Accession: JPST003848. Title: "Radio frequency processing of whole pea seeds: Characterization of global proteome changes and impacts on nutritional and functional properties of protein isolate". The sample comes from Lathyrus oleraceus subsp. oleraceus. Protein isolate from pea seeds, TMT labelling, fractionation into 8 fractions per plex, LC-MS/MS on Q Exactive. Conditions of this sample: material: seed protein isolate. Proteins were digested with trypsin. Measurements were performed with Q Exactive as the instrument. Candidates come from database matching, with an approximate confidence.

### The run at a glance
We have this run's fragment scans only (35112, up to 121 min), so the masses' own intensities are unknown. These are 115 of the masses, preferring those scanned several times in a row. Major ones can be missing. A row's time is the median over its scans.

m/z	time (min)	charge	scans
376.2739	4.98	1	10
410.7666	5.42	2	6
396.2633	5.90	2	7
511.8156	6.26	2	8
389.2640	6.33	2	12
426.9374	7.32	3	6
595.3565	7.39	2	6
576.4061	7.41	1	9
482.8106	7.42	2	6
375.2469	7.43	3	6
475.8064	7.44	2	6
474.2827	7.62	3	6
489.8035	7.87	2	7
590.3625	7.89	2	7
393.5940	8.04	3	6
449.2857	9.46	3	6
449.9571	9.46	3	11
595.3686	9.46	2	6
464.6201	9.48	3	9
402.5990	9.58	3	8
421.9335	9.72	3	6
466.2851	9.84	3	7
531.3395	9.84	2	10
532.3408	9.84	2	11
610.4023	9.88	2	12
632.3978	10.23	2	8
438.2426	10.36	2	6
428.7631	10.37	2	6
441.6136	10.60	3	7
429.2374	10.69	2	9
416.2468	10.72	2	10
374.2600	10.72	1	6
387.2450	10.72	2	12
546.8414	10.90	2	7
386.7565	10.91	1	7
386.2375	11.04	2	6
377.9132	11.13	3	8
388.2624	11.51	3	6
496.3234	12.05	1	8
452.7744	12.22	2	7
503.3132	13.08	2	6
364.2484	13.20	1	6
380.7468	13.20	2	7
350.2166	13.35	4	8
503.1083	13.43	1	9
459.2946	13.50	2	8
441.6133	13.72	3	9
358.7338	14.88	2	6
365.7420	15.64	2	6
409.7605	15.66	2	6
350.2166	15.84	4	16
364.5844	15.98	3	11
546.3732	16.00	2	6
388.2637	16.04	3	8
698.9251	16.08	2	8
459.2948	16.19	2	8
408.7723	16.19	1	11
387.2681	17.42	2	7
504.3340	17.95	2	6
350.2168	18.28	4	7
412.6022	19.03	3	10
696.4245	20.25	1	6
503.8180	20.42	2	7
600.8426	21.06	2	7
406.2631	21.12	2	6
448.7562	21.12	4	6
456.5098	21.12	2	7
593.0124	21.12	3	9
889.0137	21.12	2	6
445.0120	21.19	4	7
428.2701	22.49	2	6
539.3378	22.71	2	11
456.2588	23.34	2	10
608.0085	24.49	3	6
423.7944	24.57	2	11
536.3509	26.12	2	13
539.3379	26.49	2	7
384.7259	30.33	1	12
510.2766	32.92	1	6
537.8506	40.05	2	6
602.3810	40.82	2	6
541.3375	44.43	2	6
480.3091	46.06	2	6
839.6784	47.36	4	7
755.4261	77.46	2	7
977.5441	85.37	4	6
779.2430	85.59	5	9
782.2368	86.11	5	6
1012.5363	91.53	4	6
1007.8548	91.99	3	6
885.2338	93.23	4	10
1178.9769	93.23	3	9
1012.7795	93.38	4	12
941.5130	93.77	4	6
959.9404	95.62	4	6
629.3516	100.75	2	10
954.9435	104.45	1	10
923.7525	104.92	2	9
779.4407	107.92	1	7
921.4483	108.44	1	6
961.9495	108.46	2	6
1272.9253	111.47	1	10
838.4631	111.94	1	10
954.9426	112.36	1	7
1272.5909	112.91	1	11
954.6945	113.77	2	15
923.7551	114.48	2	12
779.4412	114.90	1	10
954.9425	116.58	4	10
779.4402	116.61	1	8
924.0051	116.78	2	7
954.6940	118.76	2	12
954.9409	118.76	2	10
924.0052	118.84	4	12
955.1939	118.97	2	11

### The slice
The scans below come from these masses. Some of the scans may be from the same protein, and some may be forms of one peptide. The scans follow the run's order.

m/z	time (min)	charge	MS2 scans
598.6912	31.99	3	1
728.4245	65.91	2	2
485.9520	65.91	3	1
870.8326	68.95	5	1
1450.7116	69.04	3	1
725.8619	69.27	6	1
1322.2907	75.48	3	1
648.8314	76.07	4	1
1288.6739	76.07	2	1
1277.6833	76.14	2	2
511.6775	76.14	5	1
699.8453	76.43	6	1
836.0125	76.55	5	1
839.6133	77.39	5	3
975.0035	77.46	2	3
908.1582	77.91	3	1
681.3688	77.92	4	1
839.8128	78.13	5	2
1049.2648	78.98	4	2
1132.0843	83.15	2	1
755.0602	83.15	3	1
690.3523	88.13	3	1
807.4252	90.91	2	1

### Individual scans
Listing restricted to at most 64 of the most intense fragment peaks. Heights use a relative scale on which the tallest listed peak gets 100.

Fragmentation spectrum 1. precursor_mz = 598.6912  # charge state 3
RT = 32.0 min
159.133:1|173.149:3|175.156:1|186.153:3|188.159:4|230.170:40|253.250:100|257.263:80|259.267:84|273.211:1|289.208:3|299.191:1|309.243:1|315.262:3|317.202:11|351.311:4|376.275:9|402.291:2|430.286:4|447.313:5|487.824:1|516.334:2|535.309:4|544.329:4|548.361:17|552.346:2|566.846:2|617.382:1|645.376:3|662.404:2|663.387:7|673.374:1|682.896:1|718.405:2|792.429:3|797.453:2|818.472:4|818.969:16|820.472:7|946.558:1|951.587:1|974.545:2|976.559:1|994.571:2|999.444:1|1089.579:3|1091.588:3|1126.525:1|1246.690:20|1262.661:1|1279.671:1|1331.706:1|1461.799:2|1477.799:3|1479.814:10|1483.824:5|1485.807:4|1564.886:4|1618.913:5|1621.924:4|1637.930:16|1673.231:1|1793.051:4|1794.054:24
Plausible peptides: {"(+229.16)-SLNTK(+229.16)EDTAK(+229.16)": "99%"}
Peaks accounted for:
230.170 whole tag
1794.054 p
548.361 y3
317.202 b1
376.275 y1
663.387 y4
447.313 y2
544.329 b3
430.286 b2
792.429 y5
289.208 a1
645.376 b4
402.291 a2
516.334 a3
682.896 y8++
617.382 a4

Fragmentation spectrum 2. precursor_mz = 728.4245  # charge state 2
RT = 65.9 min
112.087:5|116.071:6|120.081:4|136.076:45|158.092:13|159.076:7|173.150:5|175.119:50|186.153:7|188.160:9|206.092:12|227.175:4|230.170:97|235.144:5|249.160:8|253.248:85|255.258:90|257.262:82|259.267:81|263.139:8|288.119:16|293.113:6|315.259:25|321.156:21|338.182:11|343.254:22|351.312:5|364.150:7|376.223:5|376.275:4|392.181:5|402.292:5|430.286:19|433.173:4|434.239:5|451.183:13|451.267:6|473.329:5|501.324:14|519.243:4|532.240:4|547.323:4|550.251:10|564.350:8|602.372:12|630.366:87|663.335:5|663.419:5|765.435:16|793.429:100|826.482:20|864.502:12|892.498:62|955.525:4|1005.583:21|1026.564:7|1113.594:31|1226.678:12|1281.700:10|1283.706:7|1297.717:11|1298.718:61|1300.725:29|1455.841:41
Plausible peptides: {"(+229.16)-LSAEYVLLYR": "99%"}
Peaks accounted for:
793.429 b5
230.170 whole tag
630.366 b4
892.498 b6
175.119 y1
136.076 imm Y
1455.841 p
1113.594 y9
315.259 a1
343.254 b1
1005.583 b7
321.156 y2-NH3
826.482 y6
430.286 b2
765.435 a5
288.119 SAE internal
501.324 b3
451.183 SAEY internal
158.092 y1-NH3
602.372 a4
864.502 a6
338.182 y2
263.139 YV internal
564.350 y4
159.076 SA internal
1026.564 y8
364.150 AEY internal
451.267 y3
293.113 EY internal
473.329 a3
402.292 a2
434.239 y3-NH3
376.223 YVL internal
112.087 imm R-NH3
392.181 EYV internal
235.144 YV-CO internal
663.419 y5
955.525 y7
227.175 LL internal
547.323 y4-NH3

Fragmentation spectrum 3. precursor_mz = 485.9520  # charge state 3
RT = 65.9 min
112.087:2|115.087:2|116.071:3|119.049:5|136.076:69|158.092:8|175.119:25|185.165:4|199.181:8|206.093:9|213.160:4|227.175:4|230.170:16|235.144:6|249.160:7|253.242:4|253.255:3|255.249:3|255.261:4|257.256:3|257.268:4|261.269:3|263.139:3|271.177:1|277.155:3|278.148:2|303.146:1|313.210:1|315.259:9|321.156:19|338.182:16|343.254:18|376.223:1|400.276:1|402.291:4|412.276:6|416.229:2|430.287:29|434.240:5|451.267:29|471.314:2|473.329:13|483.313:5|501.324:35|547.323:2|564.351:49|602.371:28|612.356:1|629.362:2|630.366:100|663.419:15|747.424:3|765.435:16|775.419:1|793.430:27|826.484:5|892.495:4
Same neutral mass as scan 2, at another charge and at about the same time. Shared peaks include that scan's b5, b6, y1, y2, y3, y4, y5 and y6.
Plausible peptides: {"(+229.16)-LSAEYVLLYR": "99%"}
Peaks accounted for:
630.366 b4
136.076 imm Y
564.351 y4
501.324 b3
430.287 b2
451.267 y3
602.371 a4
793.430 b5
175.119 y1
321.156 y2-NH3
343.254 b1
765.435 a5
338.182 y2
230.170 whole tag
663.419 y5
473.329 a3
315.259 a1
158.092 y1-NH3
199.181 LL-CO internal
249.160 LY-CO internal
235.144 YV-CO internal
412.276 b2-H2O
434.240 y3-NH3
483.313 b3-H2O
826.484 y6
213.160 VL internal
185.165 VL-CO internal
227.175 LL internal
892.495 b6
402.291 a2
277.155 LY internal
263.139 YV internal
547.323 y4-NH3
112.087 imm R-NH3
775.419 b5-H2O
612.356 b4-H2O
376.223 YVL internal

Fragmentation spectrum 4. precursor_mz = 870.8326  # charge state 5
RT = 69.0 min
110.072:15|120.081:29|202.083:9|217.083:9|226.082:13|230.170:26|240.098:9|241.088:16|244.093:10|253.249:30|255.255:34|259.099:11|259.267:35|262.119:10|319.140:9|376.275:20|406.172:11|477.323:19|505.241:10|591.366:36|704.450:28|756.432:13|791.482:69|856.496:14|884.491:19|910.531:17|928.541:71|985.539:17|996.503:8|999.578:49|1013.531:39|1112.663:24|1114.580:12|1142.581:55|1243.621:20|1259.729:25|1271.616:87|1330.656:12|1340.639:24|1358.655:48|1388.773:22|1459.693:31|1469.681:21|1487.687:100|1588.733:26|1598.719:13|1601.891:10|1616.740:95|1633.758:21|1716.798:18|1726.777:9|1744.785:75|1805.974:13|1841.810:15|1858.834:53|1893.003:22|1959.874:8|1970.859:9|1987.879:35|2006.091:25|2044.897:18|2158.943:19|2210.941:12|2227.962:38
Plausible peptides: {"(+229.16)-RGGQQQEEESEEQNEGNSVLSGFNVEFLAHSLNTK(+229.16)": "99%"}
Peaks accounted for:
1487.687 b11
1616.740 b12
1271.616 b9
1744.785 b13
928.541 y6
791.482 y5
1142.581 b8
1858.834 b14
999.578 y7
1358.655 b10
1013.531 b7
2227.962 b18-H2O
591.366 y3
1987.879 b15
1459.693 a11
120.081 imm F
704.450 y4
1588.733 a12
230.170 whole tag
1259.729 y9
2006.091 y16
1340.639 b10-H2O
1112.663 y8
1388.773 y10
1893.003 y15
1469.681 b11-H2O
376.275 y1
1243.621 a9
884.491 b6
477.323 y2
2158.943 b17
1716.798 a13
2044.897 b16
985.539 a7
910.531 y6-H2O
1841.810 b14-NH3
110.072 imm H
856.496 a6
226.082 NE-H2O internal
756.432 b5
1598.719 b12-H2O
1805.974 y14
1330.656 a10
1114.580 a8
406.172 SGFN internal
244.093 NE internal
1601.891 y12
262.119 FN internal
1970.859 b15-NH3
319.140 GFN internal
1726.777 b13-H2O
217.083 ES internal
202.083 NS internal
1959.874 a15
996.503 b7-NH3

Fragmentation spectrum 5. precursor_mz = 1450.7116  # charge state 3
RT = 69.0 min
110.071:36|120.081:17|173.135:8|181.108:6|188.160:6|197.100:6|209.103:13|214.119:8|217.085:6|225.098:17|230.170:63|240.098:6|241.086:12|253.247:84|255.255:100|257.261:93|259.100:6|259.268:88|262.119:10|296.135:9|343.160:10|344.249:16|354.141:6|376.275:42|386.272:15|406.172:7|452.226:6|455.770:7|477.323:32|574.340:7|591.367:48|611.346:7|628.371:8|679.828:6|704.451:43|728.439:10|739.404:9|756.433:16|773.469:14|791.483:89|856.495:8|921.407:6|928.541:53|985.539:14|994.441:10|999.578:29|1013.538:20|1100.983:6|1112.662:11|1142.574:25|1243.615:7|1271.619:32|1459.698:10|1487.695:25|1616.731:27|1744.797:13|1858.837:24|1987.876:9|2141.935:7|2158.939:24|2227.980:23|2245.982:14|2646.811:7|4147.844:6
The same neutral mass as scan 4, at another charge and at about the same time. Recurring here: scan 4's y1, y2, y3, y4, y5, y6, y7 and y8.
Plausible peptides: {"(+229.16)-RGGQQQEEESEEQNEGNSVLSGFNVEFLAHSLNTK(+229.16)": "99%"}
Peaks accounted for:
791.483 y5
230.170 whole tag
928.541 y6
591.367 y3
704.451 y4
376.275 y1
110.071 imm H
477.323 y2
1271.619 b9
999.578 y7
1616.731 b12
1142.574 b8
1487.695 b11
2158.939 b17
1858.837 b14
2227.980 b18-H2O
1013.538 b7
120.081 imm F
225.098 HS internal
756.433 b5
386.272 b1
985.539 a7
773.469 y5-H2O
2245.982 b18
1744.797 b13
209.103 AH internal
1112.662 y8
728.439 a5
1459.698 a11
262.119 FN internal
994.441 b15++
343.160 NVE internal
739.404 b5-NH3
296.135 AHS internal
1987.876 b15
214.119 NV internal
628.371 b4
455.770 y6-H2O++
574.340 y3-NH3
2141.935 b17-NH3
406.172 SGFN internal
611.346 b4-NH3
1243.615 a9
679.828 b10++
181.108 AH-CO internal
921.407 b14-NH3++
452.226 HSLN internal

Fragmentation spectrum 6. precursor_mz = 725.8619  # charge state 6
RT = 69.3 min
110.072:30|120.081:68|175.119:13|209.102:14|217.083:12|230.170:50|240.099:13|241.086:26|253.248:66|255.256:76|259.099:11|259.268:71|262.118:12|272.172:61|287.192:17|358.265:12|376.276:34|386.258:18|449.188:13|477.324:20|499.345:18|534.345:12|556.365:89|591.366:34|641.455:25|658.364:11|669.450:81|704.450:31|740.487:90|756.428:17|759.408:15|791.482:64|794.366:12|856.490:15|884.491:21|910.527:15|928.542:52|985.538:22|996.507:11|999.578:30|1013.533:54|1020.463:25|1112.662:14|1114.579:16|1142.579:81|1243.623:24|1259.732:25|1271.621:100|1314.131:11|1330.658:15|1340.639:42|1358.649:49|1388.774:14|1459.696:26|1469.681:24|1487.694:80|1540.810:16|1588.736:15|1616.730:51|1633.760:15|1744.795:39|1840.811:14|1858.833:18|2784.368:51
Same neutral mass as scan 4, in a different charge state and at about the same time. Shared peaks include scan 4's y3, y4, y5, y6, y7, y8, y9 and y10.
Plausible peptides: {"(+229.16)-RGGQQQEEESEEQNEGNSVLSGFNVEFLAHSLNTK(+229.16)": "99%"}
Peaks accounted for:
1271.621 b9
1142.579 b8
1487.694 b11
120.081 imm F
791.482 y5
1013.533 b7
928.542 y6
1616.730 b12
230.170 whole tag
1358.649 b10
1340.639 b10-H2O
1744.795 b13
591.366 y3
376.276 y1
704.450 y4
110.072 imm H
999.578 y7
1459.696 a11
1259.732 y9
1469.681 b11-H2O
1243.623 a9
985.538 a7
884.491 b6
477.324 y2
1858.833 b14
756.428 b5
1114.579 a8
910.527 y6-H2O
856.490 a6
1330.658 a10
1588.736 a12
1388.774 y10
1840.811 b14-H2O
1112.662 y8
209.102 AH internal
262.118 FN internal
358.265 y1-H2O
217.083 ES internal
996.507 b7-NH3

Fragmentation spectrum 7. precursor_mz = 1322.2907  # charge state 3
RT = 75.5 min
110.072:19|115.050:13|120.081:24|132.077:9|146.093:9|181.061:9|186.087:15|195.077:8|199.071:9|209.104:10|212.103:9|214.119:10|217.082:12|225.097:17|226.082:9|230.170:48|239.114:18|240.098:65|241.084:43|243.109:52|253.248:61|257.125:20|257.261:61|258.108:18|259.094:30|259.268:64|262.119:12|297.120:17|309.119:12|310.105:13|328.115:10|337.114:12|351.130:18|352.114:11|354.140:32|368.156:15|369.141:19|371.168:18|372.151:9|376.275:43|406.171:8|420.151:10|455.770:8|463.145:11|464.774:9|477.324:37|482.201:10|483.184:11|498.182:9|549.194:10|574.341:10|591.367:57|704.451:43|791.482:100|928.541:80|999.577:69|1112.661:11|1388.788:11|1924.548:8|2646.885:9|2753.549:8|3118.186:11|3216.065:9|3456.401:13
Compared with scan 5, this peptide measures about 385.26 Da lighter. Recurring here: scan 5's y1, y2, y3, y4, y5, y6, y7 and y8. Shifted by that mass: that scan's b4 to 243.109 (b3 here), b5 to 371.168 (b4 here).
Plausible peptides: {"GGQQQEEESEEQNEGNSVLSGFNVEFLAHSLNTK(+229.16)": "90%"}
Peaks accounted for:
791.482 y5
928.541 y6
999.577 y7
240.098 QE-H2O internal
591.367 y3
243.109 b3
230.170 whole tag
704.451 y4
376.275 y1
241.084 EE-H2O internal
477.324 y2
354.140 b4-NH3
259.094 EE internal
120.081 imm F
257.125 QQ internal
110.072 imm H
371.168 b4
258.108 QE internal
225.097 b3-H2O
186.087 GQ internal
115.050 b2
217.082 ES internal
262.119 FN internal
1112.661 y8
209.104 AH internal
214.119 NV internal
574.341 y3-NH3
482.201 b5-NH3
226.082 b3-NH3
464.774 y6++
372.151 EQN internal
199.071 ES-H2O internal
406.171 SGFN internal
455.770 y6-H2O++

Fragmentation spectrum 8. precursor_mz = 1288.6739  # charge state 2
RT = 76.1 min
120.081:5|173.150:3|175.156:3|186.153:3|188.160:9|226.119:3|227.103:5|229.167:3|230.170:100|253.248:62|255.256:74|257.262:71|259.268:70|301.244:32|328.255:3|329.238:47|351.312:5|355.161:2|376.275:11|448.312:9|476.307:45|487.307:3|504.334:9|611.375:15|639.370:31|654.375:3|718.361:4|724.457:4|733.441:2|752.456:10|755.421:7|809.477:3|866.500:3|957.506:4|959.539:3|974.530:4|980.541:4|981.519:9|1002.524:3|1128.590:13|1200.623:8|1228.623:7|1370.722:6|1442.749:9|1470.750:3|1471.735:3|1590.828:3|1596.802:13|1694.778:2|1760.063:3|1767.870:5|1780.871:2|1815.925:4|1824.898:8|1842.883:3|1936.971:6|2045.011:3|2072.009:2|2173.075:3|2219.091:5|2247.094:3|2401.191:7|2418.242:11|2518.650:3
Plausible peptides: {"(+229.16)-VFYLGGNPEIEFPETQQK(+229.16) with a sodium ion in place of a proton (+21.982 Da); the site is not settled": "90%"}
Peaks accounted for:
230.170 whole tag
329.238 b1
476.307 b2
301.244 a1
639.370 b3
611.375 a3
1596.802 y11
1128.590 y7
376.275 y1
752.456 b4
448.312 a2
504.334 y2
981.519 y6
1824.898 y14
1370.722 y9
1767.870 y13
120.081 imm F
724.457 a4
980.541 b7
866.500 b6
809.477 b5
487.307 y2-NH3
733.441 y4

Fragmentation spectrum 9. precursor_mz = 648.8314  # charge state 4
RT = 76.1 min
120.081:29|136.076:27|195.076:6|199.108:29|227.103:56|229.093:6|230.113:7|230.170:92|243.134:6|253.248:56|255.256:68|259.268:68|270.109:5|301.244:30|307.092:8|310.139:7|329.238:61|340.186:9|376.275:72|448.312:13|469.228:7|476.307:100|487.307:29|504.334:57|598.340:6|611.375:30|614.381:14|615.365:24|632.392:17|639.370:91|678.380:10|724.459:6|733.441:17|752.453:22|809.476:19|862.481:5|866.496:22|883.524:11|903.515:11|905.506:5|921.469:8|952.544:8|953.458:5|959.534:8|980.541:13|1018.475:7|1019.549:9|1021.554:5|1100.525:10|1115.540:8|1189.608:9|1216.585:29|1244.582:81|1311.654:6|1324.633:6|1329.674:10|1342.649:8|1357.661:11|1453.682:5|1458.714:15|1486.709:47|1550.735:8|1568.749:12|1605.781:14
Compared with scan 8, this peptide measures about 15.96 Da heavier. Recurring here: that scan's b3, b4, b5, b6, b7, y1, y2 and y4.
Plausible peptides: {"(+229.16)-VFYLGGNPEIEFPETQQK(+229.16), carrying a calcium ion in place of two protons (+37.947 Da) at an undetermined site": "90%"}
Peaks accounted for:
476.307 b2
230.170 whole tag
639.370 b3
1244.582 b9
376.275 y1
329.238 b1
504.334 y2
227.103 PE internal
1486.709 b11
611.375 a3
301.244 a1
1216.585 a9
120.081 imm F
487.307 y2-NH3
199.108 PE-CO internal
136.076 imm Y
615.365 y3-NH3
752.453 b4
866.496 b6
809.476 b5
733.441 y4
632.392 y3
1458.714 a11
614.381 y3-H2O
448.312 a2
980.541 b7
1357.661 b10
1329.674 a10
959.534 y6
952.544 a7
230.113 TQ internal
243.134 IE internal
229.093 GGN internal
724.459 a4
862.481 y5

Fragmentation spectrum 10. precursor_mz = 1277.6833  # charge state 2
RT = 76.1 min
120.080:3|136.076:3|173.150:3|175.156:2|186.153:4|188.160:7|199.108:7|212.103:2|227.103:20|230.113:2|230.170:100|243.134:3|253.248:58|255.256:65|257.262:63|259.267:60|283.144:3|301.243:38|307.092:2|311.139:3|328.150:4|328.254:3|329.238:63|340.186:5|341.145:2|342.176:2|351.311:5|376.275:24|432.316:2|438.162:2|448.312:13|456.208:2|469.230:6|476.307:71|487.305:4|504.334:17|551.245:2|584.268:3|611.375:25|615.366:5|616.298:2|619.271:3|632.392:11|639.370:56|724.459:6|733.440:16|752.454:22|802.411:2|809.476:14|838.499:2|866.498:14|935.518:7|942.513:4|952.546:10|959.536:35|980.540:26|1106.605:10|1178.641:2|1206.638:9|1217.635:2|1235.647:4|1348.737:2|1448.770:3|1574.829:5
Relative to scan 8, the neutral mass is about 21.98 Da lighter. Shared peaks include that scan's b3, b4, b5, b6, b7, y1, y2 and y4. Shifted by that mass: scan 8's y6 to 959.536, y7 to 1106.605, y9 to 1348.737, y11 to 1574.829.
Plausible peptides: {"(+229.16)-VFYLGGNPEIEFPETQQK(+229.16)": "99%"}
Peaks accounted for:
230.170 whole tag
476.307 b2
329.238 b1
639.370 b3
301.243 a1
959.536 y6
980.540 b7
611.375 a3
376.275 y1
752.454 b4
227.103 PE internal
504.334 y2
733.440 y4
809.476 b5
866.498 b6
448.312 a2
632.392 y3
1106.605 y7
952.546 a7
1206.638 b9
199.108 PE-CO internal
724.459 a4
469.230 PEIE internal
1574.829 y11
615.366 y3-NH3
340.186 PEI internal
1235.647 y8
487.305 y2-NH3
328.150 PET internal
942.513 y6-NH3
1448.770 b11
283.144 FY-CO internal
136.076 imm Y
120.080 imm F
584.268 PETQQ internal
243.134 EI internal
311.139 FY internal
1217.635 y8-H2O
1178.641 a9
1348.737 y9
456.208 PETQ internal
838.499 a6
341.145 NPE internal
342.176 LGGN internal
212.103 NP internal
616.298 PEIEF internal
230.113 TQ internal

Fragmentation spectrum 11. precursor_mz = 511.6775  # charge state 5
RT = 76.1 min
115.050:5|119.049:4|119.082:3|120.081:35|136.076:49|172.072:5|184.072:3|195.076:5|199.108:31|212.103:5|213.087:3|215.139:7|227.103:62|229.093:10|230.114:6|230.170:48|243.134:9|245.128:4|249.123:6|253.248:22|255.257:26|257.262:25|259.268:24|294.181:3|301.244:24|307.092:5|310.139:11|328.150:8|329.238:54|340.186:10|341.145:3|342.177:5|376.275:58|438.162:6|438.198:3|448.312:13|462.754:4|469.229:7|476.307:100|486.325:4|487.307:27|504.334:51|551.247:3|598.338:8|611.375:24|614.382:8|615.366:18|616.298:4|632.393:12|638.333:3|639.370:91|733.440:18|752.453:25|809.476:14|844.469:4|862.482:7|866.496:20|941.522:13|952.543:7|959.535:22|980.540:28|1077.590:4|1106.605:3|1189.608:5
Same neutral mass as scan 10, in a different charge state and at about the same time. Recurring here: that scan's b6, b7, y1, y2, y3, y4, y6 and y7.
Plausible peptides: {"(+229.16)-VFYLGGNPEIEFPETQQK(+229.16)": "99%"}
Peaks accounted for:
476.307 b2
639.370 b3
227.103 PE internal
376.275 y1
329.238 b1
504.334 y2
136.076 imm Y
230.170 whole tag
120.081 imm F
199.108 PE-CO internal
980.540 b7
487.307 y2-NH3
752.453 b4
611.375 a3
301.244 a1
959.535 y6
866.496 b6
615.366 y3-NH3
733.440 y4
809.476 b5
941.522 y6-H2O
448.312 a2
632.393 y3
310.139 PET-H2O internal
229.093 GGN internal
340.186 PEI internal
243.134 EI internal
328.150 PET internal
614.382 y3-H2O
469.229 PEIE internal
952.543 a7
862.482 y5
215.139 EI-CO internal
230.114 TQ internal
1189.608 b9-NH3
115.050 GG internal
212.103 NP internal
172.072 GN internal
342.177 LGGN internal
245.128 FP internal
1077.590 b8
616.298 PEIEF internal
844.469 y5-H2O
486.325 y2-H2O
341.145 NPE internal
1106.605 y7

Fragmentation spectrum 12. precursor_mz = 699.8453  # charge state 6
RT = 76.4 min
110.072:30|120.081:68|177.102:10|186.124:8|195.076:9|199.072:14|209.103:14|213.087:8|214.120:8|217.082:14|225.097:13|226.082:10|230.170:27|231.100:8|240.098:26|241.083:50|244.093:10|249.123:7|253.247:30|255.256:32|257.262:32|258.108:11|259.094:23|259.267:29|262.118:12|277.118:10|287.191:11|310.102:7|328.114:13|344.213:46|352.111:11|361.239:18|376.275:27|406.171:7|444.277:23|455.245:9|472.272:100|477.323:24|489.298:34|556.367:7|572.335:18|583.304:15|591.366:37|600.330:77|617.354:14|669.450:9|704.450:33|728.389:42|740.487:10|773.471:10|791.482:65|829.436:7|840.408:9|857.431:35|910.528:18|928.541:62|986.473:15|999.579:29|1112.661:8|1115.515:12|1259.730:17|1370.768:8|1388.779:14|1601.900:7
Relative to scan 7, the neutral mass is about 229.18 Da heavier. The peaks in common include that scan's y1, y2, y3, y4, y5, y6, y7 and y8.
Plausible peptides: {"(+229.16)-GGQQQEEESEEQNEGNSVLSGFNVEFLAHSLNTK(+229.16)": "99%"}
Peaks accounted for:
472.272 b3
600.330 b4
120.081 imm F
791.482 y5
928.541 y6
241.083 EE-H2O internal
344.213 b2
728.389 b5
591.366 y3
857.431 b6
704.450 y4
110.072 imm H
999.579 y7
230.170 whole tag
376.275 y1
240.098 QE-H2O internal
477.323 y2
444.277 a3
259.094 EE internal
910.528 y6-H2O
572.335 a4
1259.730 y9
583.304 b4-NH3
986.473 b7
209.103 AH internal
217.082 ES internal
199.072 ES-H2O internal
1388.779 y10
225.097 HS internal
1115.515 b8
262.118 FN internal
258.108 QE internal
287.191 b1
277.118 EF internal
226.082 NE-H2O internal
244.093 NE internal
773.471 y5-H2O
840.408 b6-NH3
455.245 b3-NH3
1370.768 y10-H2O
214.120 NV internal
186.124 NV-CO internal
1112.661 y8
231.100 EE-CO internal
249.123 EF-CO internal
406.171 SGFN internal
829.436 a6

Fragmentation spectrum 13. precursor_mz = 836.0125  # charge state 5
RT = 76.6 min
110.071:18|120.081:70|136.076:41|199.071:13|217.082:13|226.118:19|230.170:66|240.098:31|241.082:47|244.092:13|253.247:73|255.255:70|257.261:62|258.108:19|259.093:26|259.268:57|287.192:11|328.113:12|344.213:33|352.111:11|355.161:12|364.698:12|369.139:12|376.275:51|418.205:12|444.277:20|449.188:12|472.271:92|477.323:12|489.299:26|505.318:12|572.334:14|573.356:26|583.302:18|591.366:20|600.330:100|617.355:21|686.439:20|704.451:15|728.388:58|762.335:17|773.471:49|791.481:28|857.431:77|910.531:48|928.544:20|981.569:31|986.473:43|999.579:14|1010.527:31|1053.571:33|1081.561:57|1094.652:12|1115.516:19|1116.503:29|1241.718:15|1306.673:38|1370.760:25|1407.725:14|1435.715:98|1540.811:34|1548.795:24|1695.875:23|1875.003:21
Plausible peptides: unknown

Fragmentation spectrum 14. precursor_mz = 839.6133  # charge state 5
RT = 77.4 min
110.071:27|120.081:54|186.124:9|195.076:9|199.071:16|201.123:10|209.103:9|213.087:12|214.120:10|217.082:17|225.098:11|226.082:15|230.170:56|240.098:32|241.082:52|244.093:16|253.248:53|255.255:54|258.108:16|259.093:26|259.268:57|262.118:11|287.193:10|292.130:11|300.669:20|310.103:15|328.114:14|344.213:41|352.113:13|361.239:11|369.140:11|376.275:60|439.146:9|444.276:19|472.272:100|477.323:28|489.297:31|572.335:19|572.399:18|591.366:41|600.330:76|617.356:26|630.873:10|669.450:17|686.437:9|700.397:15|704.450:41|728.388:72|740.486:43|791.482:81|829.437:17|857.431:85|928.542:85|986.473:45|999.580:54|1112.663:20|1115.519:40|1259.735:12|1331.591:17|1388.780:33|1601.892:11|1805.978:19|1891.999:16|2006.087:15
Same neutral mass as scan 12, in a different charge state. Recurring here: that scan's y3, y4, y5, y6, y7, y8, y9 and y10.
Plausible peptides: {"(+229.16)-GGQQQEEESEEQNEGNSVLSGFNVEFLAHSLNTK(+229.16)": "99%"}
Peaks accounted for:
472.272 b3
928.542 y6
857.431 b6
791.482 y5
600.330 b4
728.388 b5
376.275 y1
230.170 whole tag
120.081 imm F
999.580 y7
241.082 EE-H2O internal
986.473 b7
704.450 y4
591.366 y3
344.213 b2
1115.519 b8
1388.780 y10
240.098 QE-H2O internal
477.323 y2
110.071 imm H
259.093 EE internal
1112.663 y8
444.276 a3
572.335 a4
1805.978 y14
829.437 a6
1331.591 b10
217.082 ES internal
199.071 ES-H2O internal
244.093 NE internal
258.108 QE internal
2006.087 y16
226.082 NE-H2O internal
700.397 a5
1259.735 y9
225.098 HS internal
262.118 FN internal
292.130 SGF internal
1601.892 y12
201.123 LS internal
214.120 NV internal
287.193 b1
209.103 AH internal
686.437 y4-H2O
186.124 NV-CO internal

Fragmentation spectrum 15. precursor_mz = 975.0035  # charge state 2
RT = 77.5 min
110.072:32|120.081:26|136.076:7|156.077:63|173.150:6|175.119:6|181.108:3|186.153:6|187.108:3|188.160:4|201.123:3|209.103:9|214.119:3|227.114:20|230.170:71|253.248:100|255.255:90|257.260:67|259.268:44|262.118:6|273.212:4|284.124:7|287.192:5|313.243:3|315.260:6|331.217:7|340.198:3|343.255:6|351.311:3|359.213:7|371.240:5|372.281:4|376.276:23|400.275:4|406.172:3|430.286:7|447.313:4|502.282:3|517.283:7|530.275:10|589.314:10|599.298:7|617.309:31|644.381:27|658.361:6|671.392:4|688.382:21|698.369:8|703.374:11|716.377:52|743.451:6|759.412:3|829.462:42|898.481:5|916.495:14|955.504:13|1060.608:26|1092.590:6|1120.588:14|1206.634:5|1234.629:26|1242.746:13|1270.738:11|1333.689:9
Plausible peptides: {"(+229.16)-EGNSVLSGFNVEFLAH": "99%"}
Peaks accounted for:
230.170 whole tag
156.077 y1
716.377 b5
829.462 b6
110.072 imm H
617.309 b4
120.081 imm F
1234.629 b10
688.382 a5
227.114 y2
1120.588 b9
916.495 b7
955.504 b8-H2O
530.275 b3
589.314 a4
1333.689 b11
209.103 y2-H2O
698.369 b5-H2O
359.213 b1
599.298 b4-H2O
331.217 a1
1092.590 a9
898.481 b7-H2O
1206.634 a10
406.172 SGFN internal
502.282 a3
340.198 y3

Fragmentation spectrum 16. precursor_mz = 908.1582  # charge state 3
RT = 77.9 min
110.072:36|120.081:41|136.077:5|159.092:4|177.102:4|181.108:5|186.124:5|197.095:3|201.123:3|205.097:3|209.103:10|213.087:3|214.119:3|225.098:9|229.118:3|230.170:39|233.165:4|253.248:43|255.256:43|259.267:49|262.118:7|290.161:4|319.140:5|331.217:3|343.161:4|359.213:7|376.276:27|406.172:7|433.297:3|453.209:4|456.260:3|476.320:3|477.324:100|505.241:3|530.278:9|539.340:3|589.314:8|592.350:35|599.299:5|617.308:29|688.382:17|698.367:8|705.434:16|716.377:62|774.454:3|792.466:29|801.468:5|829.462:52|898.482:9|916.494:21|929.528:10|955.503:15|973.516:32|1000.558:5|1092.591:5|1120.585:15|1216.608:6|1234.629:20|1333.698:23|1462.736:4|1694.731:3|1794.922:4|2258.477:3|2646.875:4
Compared with scan 15, this peptide measures about 773.46 Da heavier. Recurring here: that scan's b3, b4, b5, b6, b7, b9, b10 and b11. Shifted by that mass: that scan's y1 to 929.528 (y6 here), y2 to 1000.558 (y7 here).
Plausible peptides: {"(+229.16)-EGNSVLSGFNVEFLAHSLN(+0.98)TK(+229.16)": "99%"}
Peaks accounted for:
477.324 y2
716.377 b5
829.462 b6
120.081 imm F
230.170 whole tag
110.072 imm H
592.350 y3
973.516 b8
617.308 b4
792.466 y5
376.276 y1
1333.698 b11
916.494 b7
1234.629 b10
688.382 a5
705.434 y4
1120.585 b9
955.503 b8-H2O
929.528 y6
209.103 AH internal
530.278 b3
898.482 b7-H2O
225.098 HS internal
698.367 b5-H2O
589.314 a4
406.172 SGFN internal
359.213 b1
262.118 FN internal
1216.608 b10-H2O
1092.591 a9
1000.558 y7
186.124 NV-CO internal
599.299 b4-H2O
319.140 GFN internal
181.108 AH-CO internal
801.468 a6
453.209 HSLN(+0.98) internal
1462.736 b12
343.161 NVE internal
177.102 GF-CO internal
774.454 y5-H2O
456.260 y6-H2O++
229.118 VE internal
331.217 a1
214.119 NV internal
205.097 GF internal
201.123 LS internal

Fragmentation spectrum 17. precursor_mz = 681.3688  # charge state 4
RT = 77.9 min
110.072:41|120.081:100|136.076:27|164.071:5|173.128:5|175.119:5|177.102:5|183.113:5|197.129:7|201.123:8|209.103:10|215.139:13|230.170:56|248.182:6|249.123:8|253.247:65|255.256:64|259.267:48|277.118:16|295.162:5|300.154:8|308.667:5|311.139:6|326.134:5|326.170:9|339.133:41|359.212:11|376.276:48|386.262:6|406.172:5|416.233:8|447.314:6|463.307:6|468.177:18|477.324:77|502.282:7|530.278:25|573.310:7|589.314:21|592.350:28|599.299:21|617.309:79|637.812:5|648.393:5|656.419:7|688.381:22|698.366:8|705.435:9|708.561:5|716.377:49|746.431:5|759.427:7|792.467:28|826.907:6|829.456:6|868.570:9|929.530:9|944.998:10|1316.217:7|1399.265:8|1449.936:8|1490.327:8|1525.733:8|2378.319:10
Same neutral mass as scan 16, in a different charge state and at about the same time. The peaks in common include that scan's b5, b6, y1, y2, y3, y4, y5 and y6.
Plausible peptides: {"(+229.16)-EGNSVLSGFNVEFLAHSLN(+0.98)TK(+229.16)": "99%"}
Peaks accounted for:
120.081 imm F
617.309 b4
477.324 y2
230.170 whole tag
716.377 b5
376.276 y1
110.072 imm H
592.350 y3
792.467 y5
530.278 b3
688.381 a5
589.314 a4
599.299 b4-H2O
277.118 EF internal
359.212 b1
209.103 AH internal
929.530 y6
705.435 y4
698.366 b5-H2O
201.123 LS internal
249.123 EF-CO internal
416.233 b2
502.282 a3
829.456 b6
173.128 LS-CO internal
183.113 LS-H2O internal
406.172 SGFN internal

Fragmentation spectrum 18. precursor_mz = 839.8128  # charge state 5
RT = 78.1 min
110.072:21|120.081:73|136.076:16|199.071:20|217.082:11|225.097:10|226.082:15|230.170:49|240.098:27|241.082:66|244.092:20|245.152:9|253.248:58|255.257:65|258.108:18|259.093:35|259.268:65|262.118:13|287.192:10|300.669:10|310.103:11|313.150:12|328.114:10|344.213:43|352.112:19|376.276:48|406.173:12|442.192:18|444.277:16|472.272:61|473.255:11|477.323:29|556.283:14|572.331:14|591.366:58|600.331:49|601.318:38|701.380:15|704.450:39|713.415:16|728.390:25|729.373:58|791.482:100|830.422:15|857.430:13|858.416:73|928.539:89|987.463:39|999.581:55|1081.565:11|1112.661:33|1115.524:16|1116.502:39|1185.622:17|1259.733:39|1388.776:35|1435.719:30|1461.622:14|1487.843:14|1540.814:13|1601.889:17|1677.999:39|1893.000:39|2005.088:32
Relative to scan 14, this peptide measures about 1.00 Da heavier. Shared peaks include that scan's y4, y5, y6, y7, y8, y9, y10 and y12. Moved by the same mass: scan 14's b5 to 729.373, b6 to 858.416, b7 to 987.463, b8 to 1116.502.
Plausible peptides: {"(+229.16)-GGQQQ(+0.98)EEESEEQNEGNSVLSGFNVEFLAHSLNTK(+229.16)": "80%", "(+229.16)-GGQQ(+0.98)QEEESEEQNEGNSVLSGFNVEFLAHSLNTK(+229.16)": "15%"}
Fragments explained for the leading candidate:
791.482 y5
928.539 y6
120.081 imm F
858.416 b6
241.082 Q(+0.98)E-H2O internal
472.272 b3
591.366 y3
729.373 b5
999.581 y7
230.170 whole tag
600.331 b4
376.276 y1
344.213 b2
704.450 y4
1259.733 y9
1893.000 y15
987.463 b7
1116.502 b8
1388.776 y10
259.093 Q(+0.98)E internal
1112.661 y8
477.323 y2
110.072 imm H
199.071 ES-H2O internal
244.092 NE internal
258.108 QQ(+0.98) internal
1601.889 y12
444.277 a3
226.082 NE-H2O internal
830.422 a6
701.380 a5
1461.622 b11
1487.843 y11
262.118 FN internal
406.173 SGFN internal
217.082 ES internal
225.097 HS internal
287.192 b1

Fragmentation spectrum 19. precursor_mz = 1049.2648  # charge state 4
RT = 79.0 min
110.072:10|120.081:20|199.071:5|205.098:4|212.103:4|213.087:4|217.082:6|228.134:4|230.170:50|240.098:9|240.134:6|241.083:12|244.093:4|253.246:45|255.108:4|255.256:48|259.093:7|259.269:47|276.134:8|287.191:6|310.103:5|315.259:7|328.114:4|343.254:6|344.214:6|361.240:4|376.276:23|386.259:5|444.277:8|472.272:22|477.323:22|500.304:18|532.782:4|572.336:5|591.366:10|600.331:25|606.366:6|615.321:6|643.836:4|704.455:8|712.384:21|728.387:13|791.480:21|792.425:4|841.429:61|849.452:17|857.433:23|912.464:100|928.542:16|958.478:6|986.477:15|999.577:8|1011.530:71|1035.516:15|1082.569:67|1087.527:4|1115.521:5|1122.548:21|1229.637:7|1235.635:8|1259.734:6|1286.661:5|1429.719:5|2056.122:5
Same neutral mass as scan 14, in a different charge state, but 2 min later. Recurring here: that scan's y1, y2, y3, y4, y5, y6, y7 and y9.
Plausible peptides: {"(+229.16)-GGQQQEEESEEQNEGNSVLSGFNVEFLAHSLNTK(+229.16)": "90%"}
Peaks accounted for:
230.170 whole tag
600.331 b4
857.433 b6
376.276 y1
472.272 b3
477.323 y2
791.480 y5
120.081 imm F
928.542 y6
986.477 b7
728.387 b5
110.072 imm H
591.366 y3
999.577 y7
444.277 a3
704.455 y4
1259.734 y9
344.214 b2
958.478 a7
287.191 b1
1115.521 b8
572.336 a4
1087.527 a8
Probable second peptide in the scan: (+229.16)-GVNPDEAVAFGAAVQGSILSGEGGEETK(+229.16), charge 3, m/z 1049.88; its peaks: b2 386.259, b3 500.304, y3 606.366, b5 712.384, y5 792.425, b6 841.429, y6 849.452, b7 912.464, b8 1011.530, y8 1035.516, b9 1082.569, y9 1122.548, b10 1229.637, y10 1235.635, b11 1286.661

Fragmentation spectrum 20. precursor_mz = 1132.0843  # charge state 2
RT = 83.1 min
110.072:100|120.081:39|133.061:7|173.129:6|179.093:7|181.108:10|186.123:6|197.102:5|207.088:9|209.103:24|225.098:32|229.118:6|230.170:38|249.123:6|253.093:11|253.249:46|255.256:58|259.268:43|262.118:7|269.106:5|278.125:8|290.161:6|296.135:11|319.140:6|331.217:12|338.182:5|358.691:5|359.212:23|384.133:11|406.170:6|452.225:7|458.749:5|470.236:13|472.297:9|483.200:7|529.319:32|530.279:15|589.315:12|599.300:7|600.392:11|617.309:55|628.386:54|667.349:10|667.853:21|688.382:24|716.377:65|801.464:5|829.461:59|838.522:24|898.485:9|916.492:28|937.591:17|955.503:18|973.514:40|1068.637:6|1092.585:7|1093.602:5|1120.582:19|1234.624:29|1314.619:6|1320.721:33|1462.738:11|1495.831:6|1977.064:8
Compared with scan 15, the neutral mass is about 314.16 Da heavier. Recurring here: scan 15's b1, b3, b4, b5, b6, b7, b9 and b10. Shifted by that mass: that scan's y1 to 470.236 (y4 here).
Plausible peptides: {"(+229.16)-EGNSVLSGFNVEFLAHSLN": "99%"}
Peaks accounted for:
110.072 imm H
716.377 b5
829.461 b6
617.309 b4
973.514 b8
120.081 imm F
230.170 whole tag
225.098 HS internal
1234.624 b10
916.492 b7
688.382 a5
209.103 AH internal
359.212 b1
1120.582 b9
955.503 b8-H2O
530.279 b3
470.236 y4
589.315 a4
331.217 a1
1462.738 b12
296.135 AHS internal
181.108 AH-CO internal
207.088 HS-H2O internal
898.485 b7-H2O
278.125 AHS-H2O internal
452.225 y4-H2O
599.300 b4-H2O
133.061 y1
262.118 FN internal
1092.585 a9
229.118 y2-NH3
319.140 GFN internal
406.170 SGFN internal
801.464 a6
338.182 HSL internal
197.102 HS-CO internal

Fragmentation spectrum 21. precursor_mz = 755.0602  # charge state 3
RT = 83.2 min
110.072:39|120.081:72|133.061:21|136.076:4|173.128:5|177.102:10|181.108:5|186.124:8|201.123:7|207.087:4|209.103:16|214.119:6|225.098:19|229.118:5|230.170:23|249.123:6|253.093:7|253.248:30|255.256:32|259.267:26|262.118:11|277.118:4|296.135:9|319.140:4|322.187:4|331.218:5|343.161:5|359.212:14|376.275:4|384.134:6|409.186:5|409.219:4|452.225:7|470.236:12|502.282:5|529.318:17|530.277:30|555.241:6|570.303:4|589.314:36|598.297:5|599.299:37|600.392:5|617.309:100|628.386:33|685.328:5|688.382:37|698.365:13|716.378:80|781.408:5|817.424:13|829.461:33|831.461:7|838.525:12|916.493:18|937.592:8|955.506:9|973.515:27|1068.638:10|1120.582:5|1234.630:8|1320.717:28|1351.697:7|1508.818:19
Same neutral mass as scan 20, at another charge and at about the same time. Shared peaks include that scan's b5, b6, b7, b8, b9, b10, y1 and y4.
Plausible peptides: {"(+229.16)-EGNSVLSGFNVEFLAHSLN": "99%"}
Peaks accounted for:
617.309 b4
716.378 b5
120.081 imm F
110.072 imm H
599.299 b4-H2O
688.382 a5
589.314 a4
829.461 b6
530.277 b3
973.515 b8
230.170 whole tag
133.061 y1
225.098 HS internal
916.493 b7
209.103 AH internal
359.212 b1
698.365 b5-H2O
470.236 y4
262.118 FN internal
296.135 AHS internal
955.506 b8-H2O
186.124 NV-CO internal
1234.630 b10
452.225 y4-H2O
201.123 LS internal
214.119 NV internal
249.123 EF-CO internal
181.108 AH-CO internal
331.218 a1
502.282 a3
1120.582 b9
343.161 NVE internal
229.118 y2-NH3
173.128 LS-CO internal
322.187 LAH internal
409.219 LAHS internal
207.087 HS-H2O internal
319.140 GFN internal
277.118 EF internal

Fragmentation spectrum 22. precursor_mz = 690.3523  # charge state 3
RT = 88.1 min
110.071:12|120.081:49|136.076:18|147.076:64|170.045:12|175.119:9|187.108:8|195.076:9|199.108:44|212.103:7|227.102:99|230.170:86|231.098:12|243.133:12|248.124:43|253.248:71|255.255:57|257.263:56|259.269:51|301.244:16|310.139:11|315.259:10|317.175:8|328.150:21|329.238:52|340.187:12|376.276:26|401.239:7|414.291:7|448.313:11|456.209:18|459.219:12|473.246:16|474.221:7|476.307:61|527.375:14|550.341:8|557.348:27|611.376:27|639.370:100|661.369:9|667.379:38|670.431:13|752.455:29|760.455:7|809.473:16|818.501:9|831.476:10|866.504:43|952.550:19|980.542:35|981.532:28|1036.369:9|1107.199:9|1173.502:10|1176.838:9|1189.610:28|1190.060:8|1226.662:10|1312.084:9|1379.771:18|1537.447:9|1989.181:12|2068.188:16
Relative to scan 11, this peptide measures about 485.32 Da lighter. Shared peaks include that scan's b1, b2, b3, b4, b5, b6 and b7. Moved by the same mass: that scan's y3 to 147.076 (y1 here), y4 to 248.124 (y2 here), y6 to 474.221 (y4 here).
Plausible peptides: {"(+229.16)-VFYLGGNPEIEFPETQ": "99%"}
Peaks accounted for:
639.370 b3
230.170 whole tag
147.076 y1
476.307 b2
329.238 b1
120.081 imm F
866.504 b6
248.124 y2
980.542 b7
752.455 b4
1189.610 b9-NH3
611.376 a3
328.150 PET internal
952.550 a7
136.076 imm Y
456.209 y4-H2O
301.244 a1
809.473 b5
340.187 PEI internal
231.098 y2-NH3
448.313 a2
310.139 PET-H2O internal
474.221 y4

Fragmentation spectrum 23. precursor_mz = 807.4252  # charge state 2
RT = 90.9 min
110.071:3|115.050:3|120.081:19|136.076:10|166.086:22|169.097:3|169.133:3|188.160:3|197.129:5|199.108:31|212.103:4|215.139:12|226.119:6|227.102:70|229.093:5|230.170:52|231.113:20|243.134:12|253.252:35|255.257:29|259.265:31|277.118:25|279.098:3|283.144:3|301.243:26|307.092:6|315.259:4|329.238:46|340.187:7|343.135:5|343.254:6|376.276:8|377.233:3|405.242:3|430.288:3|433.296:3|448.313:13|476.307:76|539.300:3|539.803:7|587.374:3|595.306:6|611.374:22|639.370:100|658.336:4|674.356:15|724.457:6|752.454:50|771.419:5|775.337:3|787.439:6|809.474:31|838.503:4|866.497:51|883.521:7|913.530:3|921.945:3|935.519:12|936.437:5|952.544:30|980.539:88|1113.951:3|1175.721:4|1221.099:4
Compared with scan 22, the neutral mass is about 455.20 Da lighter. Shared peaks include that scan's b1, b2, b3, b4, b5, b6 and b7.
Plausible peptides: {"(+229.16)-VFYLGGNPEIEF": "99%"}
Peaks accounted for:
639.370 b3
980.539 b7
476.307 b2
227.102 PE internal
230.170 whole tag
866.497 b6
752.454 b4
329.238 b1
199.108 PE-CO internal
809.474 b5
952.544 a7
301.243 a1
277.118 y2-H2O
611.374 a3
166.086 y1
120.081 imm F
448.313 a2
243.134 EI internal
215.139 EI-CO internal
136.076 imm Y
340.187 PEI internal
724.457 a4
229.093 GGN internal
838.503 a6
212.103 NP internal
115.050 GG internal

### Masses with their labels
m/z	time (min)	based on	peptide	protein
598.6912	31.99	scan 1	(+229.16)-SLNTK(+229.16)EDTAK(+229.16)	Cupin type-1 domain-containing protein (A0A9D4W9W0)
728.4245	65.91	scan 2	(+229.16)-LSAEYVLLYR	Cupin type-1 domain-containing protein (A0A9D4W9W0)
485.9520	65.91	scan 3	(+229.16)-LSAEYVLLYR	Cupin type-1 domain-containing protein (A0A9D4W9W0)
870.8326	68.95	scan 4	(+229.16)-RGGQQQEEESEEQNEGNSVLSGFNVEFLAHSLNTK(+229.16)	Cupin type-1 domain-containing protein (A0A9D4W9W0)
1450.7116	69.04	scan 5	(+229.16)-RGGQQQEEESEEQNEGNSVLSGFNVEFLAHSLNTK(+229.16)	Cupin type-1 domain-containing protein (A0A9D4W9W0)
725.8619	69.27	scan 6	(+229.16)-RGGQQQEEESEEQNEGNSVLSGFNVEFLAHSLNTK(+229.16)	Cupin type-1 domain-containing protein (A0A9D4W9W0)
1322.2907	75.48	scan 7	GGQQQEEESEEQNEGNSVLSGFNVEFLAHSLNTK(+229.16)	Cupin type-1 domain-containing protein (A0A9D4W9W0)
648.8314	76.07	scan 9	(+229.16)-VFYLGGNPEIEFPETQQK(+229.16) with a calcium ion in place of two protons (+37.947 Da) (unlocalised)	Cupin type-1 domain-containing protein (A0A9D4W9W0)
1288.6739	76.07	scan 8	(+229.16)-VFYLGGNPEIEFPETQQK(+229.16) with a sodium ion in place of a proton (+21.982 Da); the site is not settled	Cupin type-1 domain-containing protein (A0A9D4W9W0)
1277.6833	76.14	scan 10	(+229.16)-VFYLGGNPEIEFPETQQK(+229.16)	Cupin type-1 domain-containing protein (A0A9D4W9W0)
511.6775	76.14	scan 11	(+229.16)-VFYLGGNPEIEFPETQQK(+229.16)	Cupin type-1 domain-containing protein (A0A9D4W9W0)
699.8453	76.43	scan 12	(+229.16)-GGQQQEEESEEQNEGNSVLSGFNVEFLAHSLNTK(+229.16)	Cupin type-1 domain-containing protein (A0A9D4W9W0)
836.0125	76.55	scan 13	unknown	-
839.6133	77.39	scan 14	(+229.16)-GGQQQEEESEEQNEGNSVLSGFNVEFLAHSLNTK(+229.16)	Cupin type-1 domain-containing protein (A0A9D4W9W0)
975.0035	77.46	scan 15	(+229.16)-EGNSVLSGFNVEFLAH	Cupin type-1 domain-containing protein (A0A9D4W9W0)
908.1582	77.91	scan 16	(+229.16)-EGNSVLSGFNVEFLAHSLN(+0.98)TK(+229.16)	Cupin type-1 domain-containing protein (A0A9D4W9W0)
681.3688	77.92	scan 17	(+229.16)-EGNSVLSGFNVEFLAHSLN(+0.98)TK(+229.16)	Cupin type-1 domain-containing protein (A0A9D4W9W0)
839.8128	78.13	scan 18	(+229.16)-GGQQQ(+0.98)EEESEEQNEGNSVLSGFNVEFLAHSLNTK(+229.16) (site uncertain)	Cupin type-1 domain-containing protein (A0A9D4W9W0)
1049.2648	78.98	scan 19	(+229.16)-GGQQQEEESEEQNEGNSVLSGFNVEFLAHSLNTK(+229.16)	Cupin type-1 domain-containing protein (A0A9D4W9W0)
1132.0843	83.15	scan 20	(+229.16)-EGNSVLSGFNVEFLAHSLN	Cupin type-1 domain-containing protein (A0A9D4W9W0)
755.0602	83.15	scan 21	(+229.16)-EGNSVLSGFNVEFLAHSLN	Cupin type-1 domain-containing protein (A0A9D4W9W0)
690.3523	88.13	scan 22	(+229.16)-VFYLGGNPEIEFPETQ	Cupin type-1 domain-containing protein (A0A9D4W9W0)
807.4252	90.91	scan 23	(+229.16)-VFYLGGNPEIEF	Cupin type-1 domain-containing protein (A0A9D4W9W0)

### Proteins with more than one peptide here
- Scans 1, 2, 3, 4, 5, 6, 7, 8, 9, 10, 11, 12, 14, 15, 16, 17, 18, 19, 20, 21, 22 and 23: 10 peptides of Cupin type-1 domain-containing protein (KIW84_063801, A0A9D4W9W0). These scans cover residues 181-198, 214-253 and 436-445 of its 566 residues.